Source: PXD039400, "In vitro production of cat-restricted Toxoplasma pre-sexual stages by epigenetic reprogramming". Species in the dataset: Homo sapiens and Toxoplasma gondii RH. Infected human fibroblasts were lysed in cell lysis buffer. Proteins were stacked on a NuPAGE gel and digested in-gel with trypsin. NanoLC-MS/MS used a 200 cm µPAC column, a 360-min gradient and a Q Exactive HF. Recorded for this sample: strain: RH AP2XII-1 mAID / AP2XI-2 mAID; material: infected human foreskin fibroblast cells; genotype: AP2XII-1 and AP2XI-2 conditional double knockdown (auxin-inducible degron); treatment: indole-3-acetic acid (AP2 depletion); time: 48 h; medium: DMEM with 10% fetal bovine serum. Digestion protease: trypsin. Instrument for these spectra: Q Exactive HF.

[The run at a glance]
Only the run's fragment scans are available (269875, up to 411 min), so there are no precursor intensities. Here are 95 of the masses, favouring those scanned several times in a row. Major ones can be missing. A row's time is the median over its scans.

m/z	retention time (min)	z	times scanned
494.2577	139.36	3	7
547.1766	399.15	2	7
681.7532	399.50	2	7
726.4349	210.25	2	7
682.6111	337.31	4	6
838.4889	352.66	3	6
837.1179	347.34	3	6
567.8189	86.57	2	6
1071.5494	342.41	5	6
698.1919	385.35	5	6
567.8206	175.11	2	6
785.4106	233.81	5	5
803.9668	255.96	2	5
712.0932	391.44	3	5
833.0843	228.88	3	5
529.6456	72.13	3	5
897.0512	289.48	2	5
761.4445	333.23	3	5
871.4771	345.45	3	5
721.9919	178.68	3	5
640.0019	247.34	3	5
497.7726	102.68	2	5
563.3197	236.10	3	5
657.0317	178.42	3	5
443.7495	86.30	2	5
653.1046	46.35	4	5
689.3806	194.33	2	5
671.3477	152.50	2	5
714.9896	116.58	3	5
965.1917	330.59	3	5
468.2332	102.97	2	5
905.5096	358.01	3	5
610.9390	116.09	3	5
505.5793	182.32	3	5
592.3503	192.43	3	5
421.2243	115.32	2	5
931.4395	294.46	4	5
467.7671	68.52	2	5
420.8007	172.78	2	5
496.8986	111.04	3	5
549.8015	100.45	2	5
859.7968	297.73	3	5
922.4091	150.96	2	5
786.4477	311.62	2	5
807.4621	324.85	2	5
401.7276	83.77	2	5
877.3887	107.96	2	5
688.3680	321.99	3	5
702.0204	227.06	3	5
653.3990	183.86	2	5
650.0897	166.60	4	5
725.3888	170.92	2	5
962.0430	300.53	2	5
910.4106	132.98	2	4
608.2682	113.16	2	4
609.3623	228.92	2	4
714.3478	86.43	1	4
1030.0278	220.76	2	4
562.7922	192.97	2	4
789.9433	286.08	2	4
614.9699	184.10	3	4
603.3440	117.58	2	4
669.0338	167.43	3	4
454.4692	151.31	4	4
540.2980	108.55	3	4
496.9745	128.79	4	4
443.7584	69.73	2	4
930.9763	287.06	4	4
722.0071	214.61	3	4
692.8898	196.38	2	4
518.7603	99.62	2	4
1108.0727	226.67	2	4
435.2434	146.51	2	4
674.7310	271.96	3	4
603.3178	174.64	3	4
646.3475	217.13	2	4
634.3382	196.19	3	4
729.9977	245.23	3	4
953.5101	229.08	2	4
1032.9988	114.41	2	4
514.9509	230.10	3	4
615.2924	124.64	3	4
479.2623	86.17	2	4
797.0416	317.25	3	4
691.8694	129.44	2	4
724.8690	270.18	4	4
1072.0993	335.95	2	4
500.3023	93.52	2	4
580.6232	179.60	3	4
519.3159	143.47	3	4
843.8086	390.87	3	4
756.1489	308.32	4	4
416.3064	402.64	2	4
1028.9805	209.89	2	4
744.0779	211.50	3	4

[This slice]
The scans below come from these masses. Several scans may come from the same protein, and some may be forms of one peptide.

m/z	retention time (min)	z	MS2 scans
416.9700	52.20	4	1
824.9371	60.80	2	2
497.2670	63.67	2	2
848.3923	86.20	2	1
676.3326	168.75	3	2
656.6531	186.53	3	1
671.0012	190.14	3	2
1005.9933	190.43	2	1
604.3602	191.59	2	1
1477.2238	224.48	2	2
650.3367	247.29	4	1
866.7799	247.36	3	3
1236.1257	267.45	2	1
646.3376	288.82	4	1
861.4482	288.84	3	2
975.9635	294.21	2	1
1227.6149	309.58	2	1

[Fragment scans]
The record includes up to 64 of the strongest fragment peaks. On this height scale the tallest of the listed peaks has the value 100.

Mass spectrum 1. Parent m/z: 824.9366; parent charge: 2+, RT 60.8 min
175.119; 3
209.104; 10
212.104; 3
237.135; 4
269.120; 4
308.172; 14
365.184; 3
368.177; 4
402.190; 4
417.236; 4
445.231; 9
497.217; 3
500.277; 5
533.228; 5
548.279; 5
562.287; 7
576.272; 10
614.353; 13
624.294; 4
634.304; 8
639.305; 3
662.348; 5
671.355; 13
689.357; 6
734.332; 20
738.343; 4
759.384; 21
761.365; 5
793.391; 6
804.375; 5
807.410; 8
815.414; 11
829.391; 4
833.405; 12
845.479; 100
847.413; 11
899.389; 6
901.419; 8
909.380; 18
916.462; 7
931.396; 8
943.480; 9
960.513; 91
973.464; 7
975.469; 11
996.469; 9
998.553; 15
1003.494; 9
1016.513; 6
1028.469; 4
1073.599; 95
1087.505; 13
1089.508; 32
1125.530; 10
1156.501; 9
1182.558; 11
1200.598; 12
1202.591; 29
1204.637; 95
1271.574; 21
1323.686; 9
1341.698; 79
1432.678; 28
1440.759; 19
Fragment ions:
y1+: 175.119
y8+: 845.479
y9+: 960.513
y10+: 1073.599
y11+: 1204.637
y12+: 1341.698
y12++: 671.355
y13+: 1440.759
b2+: 209.104
b3+: 308.172
b4+: 445.231
b5+: 576.272
b6+: 689.357
y9-NH3+: 943.480
y12-H2O+: 1323.686
y12-H2O++: 662.348
a4+: 417.236
a5+: 548.279
int(HV): 237.135
int(VHM): 368.177
int(HMLN[+0.9840]): 497.217
Possible identities: {"AHVHMLN[+0.9840]GTLVATQR": 0.99}
Source protein: serine--tRNA ligase (BN1205_000670, B6KHT7, Toxoplasma gondii)

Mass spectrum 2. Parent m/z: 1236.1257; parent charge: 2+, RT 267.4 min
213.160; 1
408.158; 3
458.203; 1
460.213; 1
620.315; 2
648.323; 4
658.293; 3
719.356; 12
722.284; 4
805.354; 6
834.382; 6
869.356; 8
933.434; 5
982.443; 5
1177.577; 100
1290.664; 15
Fragment ions:
y6+: 648.323
y7+: 719.356
y8+: 834.382
y11+: 1177.577
y12+: 1290.664
b2+: 213.160
int(PYM[+15.9949]): 408.158
Possible identities: {"VLVPYM[+15.9949]GGAEFLPFVDAGEESVK at M+1": 0.90}
Source protein: serine--tRNA ligase (BN1205_000670, B6KHT7, Toxoplasma gondii)

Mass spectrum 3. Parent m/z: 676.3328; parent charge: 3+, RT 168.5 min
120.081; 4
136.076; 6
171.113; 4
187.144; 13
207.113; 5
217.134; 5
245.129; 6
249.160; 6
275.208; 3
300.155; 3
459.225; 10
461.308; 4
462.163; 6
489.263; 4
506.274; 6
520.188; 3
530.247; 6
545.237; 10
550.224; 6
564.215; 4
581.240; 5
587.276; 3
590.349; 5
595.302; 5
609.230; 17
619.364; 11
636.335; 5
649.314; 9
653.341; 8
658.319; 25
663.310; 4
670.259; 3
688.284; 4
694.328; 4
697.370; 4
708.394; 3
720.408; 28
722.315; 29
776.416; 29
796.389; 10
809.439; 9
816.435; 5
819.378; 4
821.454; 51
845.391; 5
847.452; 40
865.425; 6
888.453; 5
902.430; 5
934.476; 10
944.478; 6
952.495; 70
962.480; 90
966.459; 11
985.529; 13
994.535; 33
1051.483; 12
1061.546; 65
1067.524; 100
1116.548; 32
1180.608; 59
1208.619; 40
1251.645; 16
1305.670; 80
Fragment ions:
y2+: 275.208
y4+: 461.308
y5+: 590.349
y7+: 776.416
y8+: 847.452
y9+: 962.480
y10+: 1061.546
y11+: 1208.619
y12+: 1305.670
y12++: 653.341
b5+: 462.163
b6+: 609.230
b7+: 722.315
b8+: 819.378
y9-H2O+: 944.478
b6-CH4SO+: 545.237
b7-CH4SO+: 658.319
a6+: 581.240
a7+: 694.328
int(PFVD): 459.225
F immonium: 120.081
Possible identities: {"M[+15.9949]GGAEFLPFVDAGEESVKK": 0.99}
Source protein: serine--tRNA ligase (BN1205_000670, B6KHT7, Toxoplasma gondii)

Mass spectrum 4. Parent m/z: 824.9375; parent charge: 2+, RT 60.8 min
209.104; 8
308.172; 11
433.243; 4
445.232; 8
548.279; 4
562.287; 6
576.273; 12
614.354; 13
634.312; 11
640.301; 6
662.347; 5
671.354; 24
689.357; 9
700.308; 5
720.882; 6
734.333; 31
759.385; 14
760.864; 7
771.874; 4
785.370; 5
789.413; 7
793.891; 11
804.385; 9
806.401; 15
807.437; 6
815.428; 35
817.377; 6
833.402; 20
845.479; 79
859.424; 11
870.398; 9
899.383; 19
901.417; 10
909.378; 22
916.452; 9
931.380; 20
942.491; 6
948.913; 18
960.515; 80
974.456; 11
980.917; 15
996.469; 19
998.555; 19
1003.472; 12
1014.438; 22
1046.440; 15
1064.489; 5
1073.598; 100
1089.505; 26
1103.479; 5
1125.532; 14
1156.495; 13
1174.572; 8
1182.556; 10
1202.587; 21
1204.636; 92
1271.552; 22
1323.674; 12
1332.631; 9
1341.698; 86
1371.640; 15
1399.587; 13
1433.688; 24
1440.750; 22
Same precursor as scan 1 and at about the same time. Recurring here: scan 1's b5+, b6+, y8+, y9+, y10+, y11+, y12+ and y12++.
Fragment ions:
y8+: 845.479
y9+: 960.515
y10+: 1073.598
y11+: 1204.636
y12+: 1341.698
y12++: 671.354
y13++: 720.882
y14++: 789.413
b2+: 209.104
b3+: 308.172
b4+: 445.232
b5+: 576.273
b6+: 689.357
b7+: 804.385
y12-H2O++: 662.347
a5+: 548.279
Possible identities: {"AHVHMLN[+0.9840]GTLVATQR": 0.99}
Source protein: serine--tRNA ligase (BN1205_000670, B6KHT7, Toxoplasma gondii)

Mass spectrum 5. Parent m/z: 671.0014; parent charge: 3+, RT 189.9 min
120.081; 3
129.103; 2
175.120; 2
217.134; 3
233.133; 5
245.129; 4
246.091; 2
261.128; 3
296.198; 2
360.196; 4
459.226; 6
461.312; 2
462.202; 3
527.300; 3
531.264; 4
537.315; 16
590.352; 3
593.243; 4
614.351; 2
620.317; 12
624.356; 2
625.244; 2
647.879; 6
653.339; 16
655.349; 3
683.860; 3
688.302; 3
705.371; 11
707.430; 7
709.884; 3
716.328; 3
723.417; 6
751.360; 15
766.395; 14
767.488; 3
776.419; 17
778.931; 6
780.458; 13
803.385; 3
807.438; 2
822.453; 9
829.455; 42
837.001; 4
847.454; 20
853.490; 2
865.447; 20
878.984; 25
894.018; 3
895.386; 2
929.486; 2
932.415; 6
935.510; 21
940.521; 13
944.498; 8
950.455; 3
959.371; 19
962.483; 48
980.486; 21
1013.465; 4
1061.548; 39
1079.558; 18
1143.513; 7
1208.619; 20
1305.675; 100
Compared with scan 3, the neutral mass is about 15.99 Da lighter. Shared peaks include scan 3's y5+, y7+, y8+, y9+, y10+, y11+, y12+ and y12++. Shifted by that mass: that scan's b6+ to 593.243, b8+ to 803.385.
Fragment ions:
y4+: 461.312
y5+: 590.352
y6++: 360.196
y7+: 776.419
y8+: 847.454
y9+: 962.483
y10+: 1061.548
y11+: 1208.619
y12+: 1305.675
y12++: 653.339
y13++: 709.884
b3+: 246.091
b6+: 593.243
b8+: 803.385
b9+: 950.455
y1-H2O+: 129.103
y8-H2O+: 829.455
int(PF-CO): 217.134
int(PF): 245.129
int(PFVD): 459.226
F immonium: 120.081
Possible identities: {"MGGAEFLPFVDAGEESVKK": 0.99}
Source protein: serine--tRNA ligase (BN1205_000670, B6KHT7, Toxoplasma gondii)

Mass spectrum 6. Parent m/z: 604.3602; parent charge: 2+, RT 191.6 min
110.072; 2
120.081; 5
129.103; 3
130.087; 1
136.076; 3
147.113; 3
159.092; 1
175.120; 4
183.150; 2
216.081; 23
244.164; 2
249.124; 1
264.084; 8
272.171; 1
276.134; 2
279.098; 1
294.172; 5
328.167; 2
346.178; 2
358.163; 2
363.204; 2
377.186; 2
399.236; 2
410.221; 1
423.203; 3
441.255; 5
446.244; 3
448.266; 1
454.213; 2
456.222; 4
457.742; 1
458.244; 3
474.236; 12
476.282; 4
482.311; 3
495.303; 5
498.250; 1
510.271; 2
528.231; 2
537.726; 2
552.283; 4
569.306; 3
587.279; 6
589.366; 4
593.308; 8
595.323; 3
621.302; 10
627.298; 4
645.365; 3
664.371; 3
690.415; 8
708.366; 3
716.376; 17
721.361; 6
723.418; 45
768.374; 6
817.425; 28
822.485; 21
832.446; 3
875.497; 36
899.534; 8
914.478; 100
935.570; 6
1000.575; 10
Fragment ions: none made
Possible identities: unassigned

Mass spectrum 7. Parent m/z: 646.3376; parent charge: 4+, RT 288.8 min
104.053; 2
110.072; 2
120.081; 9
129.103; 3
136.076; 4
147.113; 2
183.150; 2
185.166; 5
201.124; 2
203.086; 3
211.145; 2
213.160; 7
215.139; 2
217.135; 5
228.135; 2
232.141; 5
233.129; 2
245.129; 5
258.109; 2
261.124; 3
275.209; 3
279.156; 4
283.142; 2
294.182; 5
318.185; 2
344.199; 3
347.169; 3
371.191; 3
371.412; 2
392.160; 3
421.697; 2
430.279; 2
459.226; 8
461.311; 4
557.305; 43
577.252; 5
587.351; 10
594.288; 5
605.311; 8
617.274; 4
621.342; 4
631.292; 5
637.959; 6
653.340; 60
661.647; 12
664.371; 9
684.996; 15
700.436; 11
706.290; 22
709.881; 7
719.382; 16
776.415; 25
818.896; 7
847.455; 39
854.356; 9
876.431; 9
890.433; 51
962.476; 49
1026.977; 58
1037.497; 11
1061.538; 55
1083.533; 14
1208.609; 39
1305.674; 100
Against scan 5, this peptide measures about 571.34 Da heavier. Shared peaks include scan 5's y7+, y8+, y9+, y10+, y11+, y12+, y12++ and y13++.
Fragment ions:
y1+: 147.113
y2+: 275.209
y4+: 461.311
y7+: 776.415
y8+: 847.455
y9+: 962.476
y10+: 1061.538
y11+: 1208.609
y12+: 1305.674
y12++: 653.340
y13++: 709.881
b2+: 213.160
y1-H2O+: 129.103
a2+: 185.166
int(LP-CO): 183.150
int(LP): 211.145
int(PF-CO): 217.135
int(PY-CO): 233.129
int(PF): 245.129
int(GAE): 258.109
int(PY): 261.124
int(PFV): 344.199
int(PFVD): 459.226
M immonium: 104.053
F immonium: 120.081
Y immonium: 136.076
Possible identities: {"VLVPYMGGAEFLPFVDAGEESVKK": 0.99}
Source protein: serine--tRNA ligase (BN1205_000670, B6KHT7, Toxoplasma gondii)

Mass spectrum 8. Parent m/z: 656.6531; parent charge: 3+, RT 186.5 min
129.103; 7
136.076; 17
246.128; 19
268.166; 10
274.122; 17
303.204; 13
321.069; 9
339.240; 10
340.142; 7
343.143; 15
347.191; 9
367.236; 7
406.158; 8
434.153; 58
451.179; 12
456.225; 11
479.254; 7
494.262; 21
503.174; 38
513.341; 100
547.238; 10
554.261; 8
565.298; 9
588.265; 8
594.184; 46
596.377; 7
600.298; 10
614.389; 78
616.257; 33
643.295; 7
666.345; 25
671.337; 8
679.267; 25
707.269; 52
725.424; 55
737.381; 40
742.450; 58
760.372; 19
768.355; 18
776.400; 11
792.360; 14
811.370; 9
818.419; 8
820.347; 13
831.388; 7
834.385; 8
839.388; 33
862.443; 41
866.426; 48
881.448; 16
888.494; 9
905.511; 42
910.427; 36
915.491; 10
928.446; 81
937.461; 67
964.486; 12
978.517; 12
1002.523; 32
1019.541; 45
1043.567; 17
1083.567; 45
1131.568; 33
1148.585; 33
Fragment ions:
y3+: 303.204
y5+: 513.341
y6+: 614.389
y7+: 742.450
y8+: 905.511
b2+: 274.122
b3+: 434.153
b4+: 594.184
b5+: 707.269
b6+: 820.347
y1-H2O+: 129.103
y6-H2O+: 596.377
y7-NH3+: 725.424
y9-NH3+: 1002.523
y10-NH3+: 1131.568
a2+: 246.128
a3+: 406.158
a6+: 792.360
int(PLG): 268.166
int(C[+57.0215]C[+57.0215]): 321.069
int(PLGV): 367.236
int(LC[+57.0215]C[+57.0215]I): 547.238
Y immonium: 136.076
Possible identities: {"C[+57.0215]LC[+57.0215]C[+57.0215]ILENYQTPLGVK": 0.99}
Source protein: serine--tRNA ligase (BN1205_000670, B6KHT7, Toxoplasma gondii)
Probably co-isolated: EGAADKVDAAVAEATAFAEK, charge 3, m/z 655.33; its peaks: y3+ 347.191, y4+ 494.262, y5+ 565.298, y6+ 666.345, b7+ 671.337, y7+ 737.381, y8+ 866.426, y9+ 937.461

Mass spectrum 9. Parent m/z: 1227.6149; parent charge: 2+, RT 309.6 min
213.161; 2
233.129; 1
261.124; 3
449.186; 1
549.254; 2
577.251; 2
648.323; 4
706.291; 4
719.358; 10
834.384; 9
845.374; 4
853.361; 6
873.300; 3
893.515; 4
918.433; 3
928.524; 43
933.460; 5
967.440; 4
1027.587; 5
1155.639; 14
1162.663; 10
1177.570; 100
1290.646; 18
Relative to scan 7, this peptide measures about 128.11 Da lighter. Shared peaks include that scan's b2+. Shifted by that mass: scan 7's y7+ to 648.323 (y6+ here), y8+ to 719.358 (y7+ here), y9+ to 834.384 (y8+ here), y12+ to 1177.570 (y11+ here).
Fragment ions:
y6+: 648.323
y7+: 719.358
y8+: 834.384
y9+: 933.460
y11+: 1177.570
y12+: 1290.646
b2+: 213.161
int(PY-CO): 233.129
int(PY): 261.124
int(PYMG): 449.186
Possible identities: {"VLVPYMGGAEFLPFVDAGEESVK": 0.90}
Source protein: serine--tRNA ligase (BN1205_000670, B6KHT7, Toxoplasma gondii)

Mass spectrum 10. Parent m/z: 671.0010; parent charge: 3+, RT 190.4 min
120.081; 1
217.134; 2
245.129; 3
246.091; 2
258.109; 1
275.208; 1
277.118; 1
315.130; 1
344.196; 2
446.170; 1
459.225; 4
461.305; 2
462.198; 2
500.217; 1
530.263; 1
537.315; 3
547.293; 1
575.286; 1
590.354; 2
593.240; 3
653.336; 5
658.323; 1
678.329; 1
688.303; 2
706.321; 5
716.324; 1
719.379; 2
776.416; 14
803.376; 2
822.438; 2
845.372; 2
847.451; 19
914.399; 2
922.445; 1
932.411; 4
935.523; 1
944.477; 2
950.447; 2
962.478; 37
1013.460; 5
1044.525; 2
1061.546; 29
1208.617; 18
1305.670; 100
The same precursor as scan 5. Recurring here: scan 5's y5+, y7+, y8+, y9+, y10+, y11+, y12+ and y12++.
Fragment ions:
y2+: 275.208
y4+: 461.305
y5+: 590.354
y7+: 776.416
y8+: 847.451
y9+: 962.478
y10+: 1061.546
y11+: 1208.617
y12+: 1305.670
y12++: 653.336
b3+: 246.091
b5+: 446.170
b6+: 593.240
b7+: 706.321
b8+: 803.376
b9+: 950.447
y9-H2O+: 944.477
y10-NH3+: 1044.525
a7+: 678.329
a9+: 922.445
int(PF-CO): 217.134
int(PF): 245.129
int(GAE): 258.109
int(EF): 277.118
int(GGAE): 315.130
int(PFV): 344.196
int(PFVD): 459.225
int(PFVDA): 530.263
F immonium: 120.081
Possible identities: {"MGGAEFLPFVDAGEESVKK": 0.99}
Source protein: serine--tRNA ligase (BN1205_000670, B6KHT7, Toxoplasma gondii)

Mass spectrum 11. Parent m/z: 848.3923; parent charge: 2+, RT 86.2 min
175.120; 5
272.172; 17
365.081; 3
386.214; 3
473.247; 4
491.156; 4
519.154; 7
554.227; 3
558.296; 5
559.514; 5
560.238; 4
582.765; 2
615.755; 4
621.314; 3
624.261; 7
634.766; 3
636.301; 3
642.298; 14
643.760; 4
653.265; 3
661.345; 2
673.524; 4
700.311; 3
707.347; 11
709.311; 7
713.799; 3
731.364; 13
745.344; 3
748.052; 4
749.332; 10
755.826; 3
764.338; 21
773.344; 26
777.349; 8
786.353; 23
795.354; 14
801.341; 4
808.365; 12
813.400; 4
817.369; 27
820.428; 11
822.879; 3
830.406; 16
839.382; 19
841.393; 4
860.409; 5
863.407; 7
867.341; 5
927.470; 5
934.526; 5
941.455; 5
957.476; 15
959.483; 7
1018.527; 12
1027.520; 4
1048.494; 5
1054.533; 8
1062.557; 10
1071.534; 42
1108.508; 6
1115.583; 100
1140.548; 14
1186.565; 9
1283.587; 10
Fragment ions: none made
Possible identities: unassigned

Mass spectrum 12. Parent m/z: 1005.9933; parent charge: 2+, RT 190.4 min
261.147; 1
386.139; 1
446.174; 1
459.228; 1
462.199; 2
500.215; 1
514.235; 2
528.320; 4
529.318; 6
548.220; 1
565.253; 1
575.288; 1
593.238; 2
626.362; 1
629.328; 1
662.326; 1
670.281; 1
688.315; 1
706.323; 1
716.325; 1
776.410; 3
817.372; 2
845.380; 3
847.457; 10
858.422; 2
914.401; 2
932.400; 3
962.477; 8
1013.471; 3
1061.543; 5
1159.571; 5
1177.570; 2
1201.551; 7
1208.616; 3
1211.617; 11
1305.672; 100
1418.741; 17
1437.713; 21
Same neutral mass as scan 10, at another charge and at about the same time. Recurring here: scan 10's b6+, b7+, y7+, y8+, y9+, y10+, y11+ and y12+.
Fragment ions:
y7+: 776.410
y8+: 847.457
y9+: 962.477
y10+: 1061.543
y11+: 1208.616
y12+: 1305.672
y13+: 1418.741
b5+: 446.174
b6+: 593.238
b7+: 706.323
b7-H2O+: 688.315
Possible identities: {"MGGAEFLPFVDAGEESVKK": 0.90}
Source protein: serine--tRNA ligase (BN1205_000670, B6KHT7, Toxoplasma gondii)

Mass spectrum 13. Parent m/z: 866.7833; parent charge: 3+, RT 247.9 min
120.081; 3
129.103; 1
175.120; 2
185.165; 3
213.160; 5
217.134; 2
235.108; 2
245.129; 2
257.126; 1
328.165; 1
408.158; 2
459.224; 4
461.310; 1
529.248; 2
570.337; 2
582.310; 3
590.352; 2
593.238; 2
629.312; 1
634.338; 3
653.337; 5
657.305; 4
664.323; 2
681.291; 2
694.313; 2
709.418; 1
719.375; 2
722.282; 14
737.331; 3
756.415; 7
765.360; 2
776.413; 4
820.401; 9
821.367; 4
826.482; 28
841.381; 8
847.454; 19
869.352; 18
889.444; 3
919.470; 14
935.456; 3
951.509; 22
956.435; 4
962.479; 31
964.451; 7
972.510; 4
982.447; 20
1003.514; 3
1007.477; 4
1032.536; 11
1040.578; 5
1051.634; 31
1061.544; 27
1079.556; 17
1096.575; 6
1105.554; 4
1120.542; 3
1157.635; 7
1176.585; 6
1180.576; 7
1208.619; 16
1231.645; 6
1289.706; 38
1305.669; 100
Compared with scan 7, this peptide measures about 16.01 Da heavier. The peaks in common include that scan's b2+, y4+, y8+, y9+, y10+, y11+, y12+ and y12++.
Fragment ions:
y4+: 461.310
y5+: 590.352
y8+: 847.454
y9+: 962.479
y10+: 1061.544
y11+: 1208.619
y12+: 1305.669
y12++: 653.337
b2+: 213.160
b6+: 719.375
b7+: 776.413
b11+: 1180.576
y1-H2O+: 129.103
a2+: 185.165
int(PYM[+15.9949]): 408.158
int(PFVD): 459.224
int(PYM[+15.9949]GGA): 593.238
F immonium: 120.081
Possible identities: {"VLVPYM[+15.9949]GGAEFLPFVDAGEESVKK": 0.90}
Source protein: serine--tRNA ligase (BN1205_000670, B6KHT7, Toxoplasma gondii)

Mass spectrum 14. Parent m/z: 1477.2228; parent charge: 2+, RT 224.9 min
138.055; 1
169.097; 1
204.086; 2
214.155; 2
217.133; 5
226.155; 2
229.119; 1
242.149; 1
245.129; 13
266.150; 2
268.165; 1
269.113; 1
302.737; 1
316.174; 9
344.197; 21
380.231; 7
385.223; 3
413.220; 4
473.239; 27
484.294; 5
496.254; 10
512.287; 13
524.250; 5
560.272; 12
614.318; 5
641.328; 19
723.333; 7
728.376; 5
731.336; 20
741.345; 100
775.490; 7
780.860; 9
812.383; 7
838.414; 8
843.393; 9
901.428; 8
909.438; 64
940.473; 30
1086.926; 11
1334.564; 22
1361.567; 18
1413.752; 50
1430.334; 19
Fragment ions: none made
Possible identities: no reliable match

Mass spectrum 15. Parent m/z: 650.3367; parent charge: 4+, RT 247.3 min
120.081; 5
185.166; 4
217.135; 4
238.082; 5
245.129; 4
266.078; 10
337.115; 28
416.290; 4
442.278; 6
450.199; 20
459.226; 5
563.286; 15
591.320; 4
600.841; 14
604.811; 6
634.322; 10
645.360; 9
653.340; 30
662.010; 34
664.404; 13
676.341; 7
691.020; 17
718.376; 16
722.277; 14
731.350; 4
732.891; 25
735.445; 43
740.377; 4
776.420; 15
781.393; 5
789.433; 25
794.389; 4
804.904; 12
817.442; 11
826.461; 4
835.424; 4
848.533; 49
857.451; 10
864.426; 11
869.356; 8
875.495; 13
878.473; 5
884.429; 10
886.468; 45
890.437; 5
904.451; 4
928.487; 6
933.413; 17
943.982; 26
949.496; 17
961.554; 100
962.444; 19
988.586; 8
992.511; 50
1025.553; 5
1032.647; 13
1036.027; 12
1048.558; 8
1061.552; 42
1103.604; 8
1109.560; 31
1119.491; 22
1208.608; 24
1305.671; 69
The same neutral mass as scan 13, at another charge. Recurring here: that scan's y10+, y11+, y12+ and y12++.
Fragment ions:
y7+: 776.420
y10+: 1061.552
y11+: 1208.608
y11++: 604.811
y12+: 1305.671
y12++: 653.340
y19+++: 676.341
b9+: 904.451
a2+: 185.166
F immonium: 120.081
Possible identities: {"VLVPYM[+15.9949]GGAEFLPFVDAGEESVKK": 0.90}
Source protein: serine--tRNA ligase (BN1205_000670, B6KHT7, Toxoplasma gondii)

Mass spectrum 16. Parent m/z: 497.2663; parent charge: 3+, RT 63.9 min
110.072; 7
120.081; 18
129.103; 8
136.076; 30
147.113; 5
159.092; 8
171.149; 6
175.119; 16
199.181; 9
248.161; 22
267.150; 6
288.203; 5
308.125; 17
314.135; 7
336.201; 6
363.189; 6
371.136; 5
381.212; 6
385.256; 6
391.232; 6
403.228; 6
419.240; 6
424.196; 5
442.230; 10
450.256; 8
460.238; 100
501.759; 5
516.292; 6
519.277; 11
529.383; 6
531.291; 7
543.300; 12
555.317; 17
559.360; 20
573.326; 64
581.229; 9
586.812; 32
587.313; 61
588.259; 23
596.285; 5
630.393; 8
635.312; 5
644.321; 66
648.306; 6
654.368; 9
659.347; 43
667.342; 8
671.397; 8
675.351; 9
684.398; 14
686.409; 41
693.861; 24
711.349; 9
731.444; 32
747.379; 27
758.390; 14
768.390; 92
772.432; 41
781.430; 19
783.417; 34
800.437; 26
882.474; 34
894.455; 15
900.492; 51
Fragment ions: none made
Possible identities: no peptide assigned
Some peaks fit a peptide that may have been co-isolated: SGYLLPDTK, charge 2, m/z 497.27; its peaks: y1+ 147.113, y2+ 248.161, b3+ 308.125, y3+ 363.189, y4+ 460.238, y5+ 573.326, y6+ 686.409

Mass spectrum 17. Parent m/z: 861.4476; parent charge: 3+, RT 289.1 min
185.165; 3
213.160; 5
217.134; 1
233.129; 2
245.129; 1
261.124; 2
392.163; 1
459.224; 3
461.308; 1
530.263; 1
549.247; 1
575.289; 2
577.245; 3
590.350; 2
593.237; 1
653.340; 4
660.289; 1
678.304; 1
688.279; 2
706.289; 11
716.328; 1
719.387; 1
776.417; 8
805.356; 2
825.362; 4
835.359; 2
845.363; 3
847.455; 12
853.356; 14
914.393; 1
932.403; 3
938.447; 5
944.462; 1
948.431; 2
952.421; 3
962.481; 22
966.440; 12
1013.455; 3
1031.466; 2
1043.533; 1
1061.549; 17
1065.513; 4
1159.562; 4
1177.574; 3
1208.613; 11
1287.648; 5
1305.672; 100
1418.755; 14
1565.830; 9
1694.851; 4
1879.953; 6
Same neutral mass as scan 7, at another charge and at about the same time. The peaks in common include scan 7's y4+, y7+, y8+, y9+, y10+, y11+, y12+ and y12++.
Fragment ions:
y4+: 461.308
y5+: 590.350
y7+: 776.417
y8+: 847.455
y9+: 962.481
y10+: 1061.549
y11+: 1208.613
y12+: 1305.672
y12++: 653.340
y13+: 1418.755
y14+: 1565.830
y18+: 1879.953
b2+: 213.160
y9-H2O+: 944.462
y10-H2O+: 1043.533
y12-H2O+: 1287.648
a2+: 185.165
int(PF-CO): 217.134
int(PY-CO): 233.129
int(PF): 245.129
int(PY): 261.124
int(PYM): 392.163
int(PFVD): 459.224
int(PFVDA): 530.263
int(PYMGGA): 577.245
Possible identities: {"VLVPYMGGAEFLPFVDAGEESVKK": 0.99}
Source protein: serine--tRNA ligase (BN1205_000670, B6KHT7, Toxoplasma gondii)

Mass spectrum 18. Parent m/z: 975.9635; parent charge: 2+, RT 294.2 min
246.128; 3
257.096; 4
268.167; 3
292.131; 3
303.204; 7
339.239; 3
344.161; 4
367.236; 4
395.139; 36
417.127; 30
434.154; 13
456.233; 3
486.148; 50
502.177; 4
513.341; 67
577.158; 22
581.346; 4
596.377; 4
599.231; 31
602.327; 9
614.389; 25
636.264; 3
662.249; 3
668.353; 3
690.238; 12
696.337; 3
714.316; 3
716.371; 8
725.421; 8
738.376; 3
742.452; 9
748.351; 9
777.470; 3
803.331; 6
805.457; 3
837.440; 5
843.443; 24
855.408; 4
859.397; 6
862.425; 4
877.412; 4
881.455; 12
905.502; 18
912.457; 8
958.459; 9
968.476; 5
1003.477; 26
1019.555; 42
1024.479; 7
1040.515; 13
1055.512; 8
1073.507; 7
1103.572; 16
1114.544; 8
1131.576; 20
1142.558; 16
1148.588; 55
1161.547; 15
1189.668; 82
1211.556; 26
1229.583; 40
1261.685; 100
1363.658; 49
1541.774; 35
Compared with scan 8, the neutral mass is about 17.03 Da lighter. Recurring here: scan 8's y3+, y5+, y6+ and y7+. Shifted by that mass: scan 8's b2+ to 257.096, b3+ to 417.127, b4+ to 577.158, b5+ to 690.238, b6+ to 803.331.
Fragment ions:
y3+: 303.204
y5+: 513.341
y6+: 614.389
y7+: 742.452
y9+: 1019.555
y10+: 1148.588
y11+: 1261.685
b2+: 257.096
b3+: 417.127
b4+: 577.158
b5+: 690.238
b6+: 803.331
y6-H2O+: 596.377
y7-NH3+: 725.421
y10-NH3+: 1131.576
a5+: 662.249
int(PLG): 268.167
int(YQ): 292.131
int(PLGV): 367.236
int(LC[+57.0215]C[+57.0215]): 434.154
Possible identities: {"C[+39.9949]LC[+57.0215]C[+57.0215]ILENYQTPLGVK": 0.75}
Source protein: serine--tRNA ligase (BN1205_000670, B6KHT7, Toxoplasma gondii), if the peptide is right

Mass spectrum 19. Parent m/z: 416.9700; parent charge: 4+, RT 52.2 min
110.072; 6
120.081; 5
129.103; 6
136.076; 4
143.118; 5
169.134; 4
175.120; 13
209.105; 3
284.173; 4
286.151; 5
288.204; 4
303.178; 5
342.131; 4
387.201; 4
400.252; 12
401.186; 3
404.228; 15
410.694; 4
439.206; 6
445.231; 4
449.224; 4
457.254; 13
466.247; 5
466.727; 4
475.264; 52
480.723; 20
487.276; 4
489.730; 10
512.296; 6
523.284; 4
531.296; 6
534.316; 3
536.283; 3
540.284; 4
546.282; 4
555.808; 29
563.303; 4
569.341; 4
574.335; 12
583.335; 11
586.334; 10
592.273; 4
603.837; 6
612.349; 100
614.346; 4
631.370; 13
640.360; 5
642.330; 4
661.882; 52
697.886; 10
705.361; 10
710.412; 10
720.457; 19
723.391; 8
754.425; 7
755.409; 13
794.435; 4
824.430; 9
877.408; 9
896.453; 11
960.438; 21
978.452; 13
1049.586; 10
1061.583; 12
Against scan 4, the neutral mass is about 15.99 Da heavier. Shared peaks include scan 4's b2+ and b4+. Shifted by that mass: that scan's b5+ to 592.273, b6+ to 705.361.
Fragment ions:
y1+: 175.120
y2+: 303.178
y3+: 404.228
y4+: 475.264
y5+: 574.335
b2+: 209.105
b4+: 445.231
b5+: 592.273
b6+: 705.361
b7++: 410.694
b8+: 877.408
b8++: 439.206
b9+: 978.452
b9++: 489.730
b10++: 546.282
y2-NH3+: 286.151
y3-NH3+: 387.201
y4-H2O+: 457.254
b9-H2O+: 960.438
b9-H2O++: 480.723
H immonium: 110.072
Possible identities: {"AHVHM[+15.9949]LN[+0.9840]GTLVATQR": 0.98}
Source protein: serine--tRNA ligase (BN1205_000670, B6KHT7, Toxoplasma gondii)

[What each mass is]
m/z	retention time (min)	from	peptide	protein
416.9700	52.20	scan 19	AHVHM[+15.9949]LN[+0.9840]GTLVATQR	serine--tRNA ligase (B6KHT7)
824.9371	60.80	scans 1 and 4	AHVHMLN[+0.9840]GTLVATQR	serine--tRNA ligase (B6KHT7)
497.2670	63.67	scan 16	unknown	-
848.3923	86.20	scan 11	unknown	-
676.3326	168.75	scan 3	M[+15.9949]GGAEFLPFVDAGEESVKK	serine--tRNA ligase (B6KHT7)
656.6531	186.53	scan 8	C[+57.0215]LC[+57.0215]C[+57.0215]ILENYQTPLGVK	serine--tRNA ligase (B6KHT7)
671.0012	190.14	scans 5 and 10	MGGAEFLPFVDAGEESVKK	serine--tRNA ligase (B6KHT7)
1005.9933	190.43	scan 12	MGGAEFLPFVDAGEESVKK	serine--tRNA ligase (B6KHT7)
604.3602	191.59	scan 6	unknown	-
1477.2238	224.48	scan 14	unknown	-
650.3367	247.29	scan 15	VLVPYM[+15.9949]GGAEFLPFVDAGEESVKK	serine--tRNA ligase (B6KHT7)
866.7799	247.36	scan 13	VLVPYM[+15.9949]GGAEFLPFVDAGEESVKK	serine--tRNA ligase (B6KHT7)
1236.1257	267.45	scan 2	VLVPYM[+15.9949]GGAEFLPFVDAGEESVK at M+1	serine--tRNA ligase (B6KHT7)
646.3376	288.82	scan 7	VLVPYMGGAEFLPFVDAGEESVKK	serine--tRNA ligase (B6KHT7)
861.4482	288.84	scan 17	VLVPYMGGAEFLPFVDAGEESVKK	serine--tRNA ligase (B6KHT7)
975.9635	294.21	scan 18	C[+39.9949]LC[+57.0215]C[+57.0215]ILENYQTPLGVK (uncertain)	serine--tRNA ligase (B6KHT7), if the peptide is right
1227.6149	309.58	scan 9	VLVPYMGGAEFLPFVDAGEESVK	serine--tRNA ligase (B6KHT7)

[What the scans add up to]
- Scans 1, 2, 3, 4, 5, 7, 8, 9, 10, 12, 13, 15, 17 and 19: 5 peptides of serine--tRNA ligase (BN1205_000670, B6KHT7, Toxoplasma gondii). These scans cover residues 422-452 and 456-479 of its 482 residues. Scan 18 may belong here too.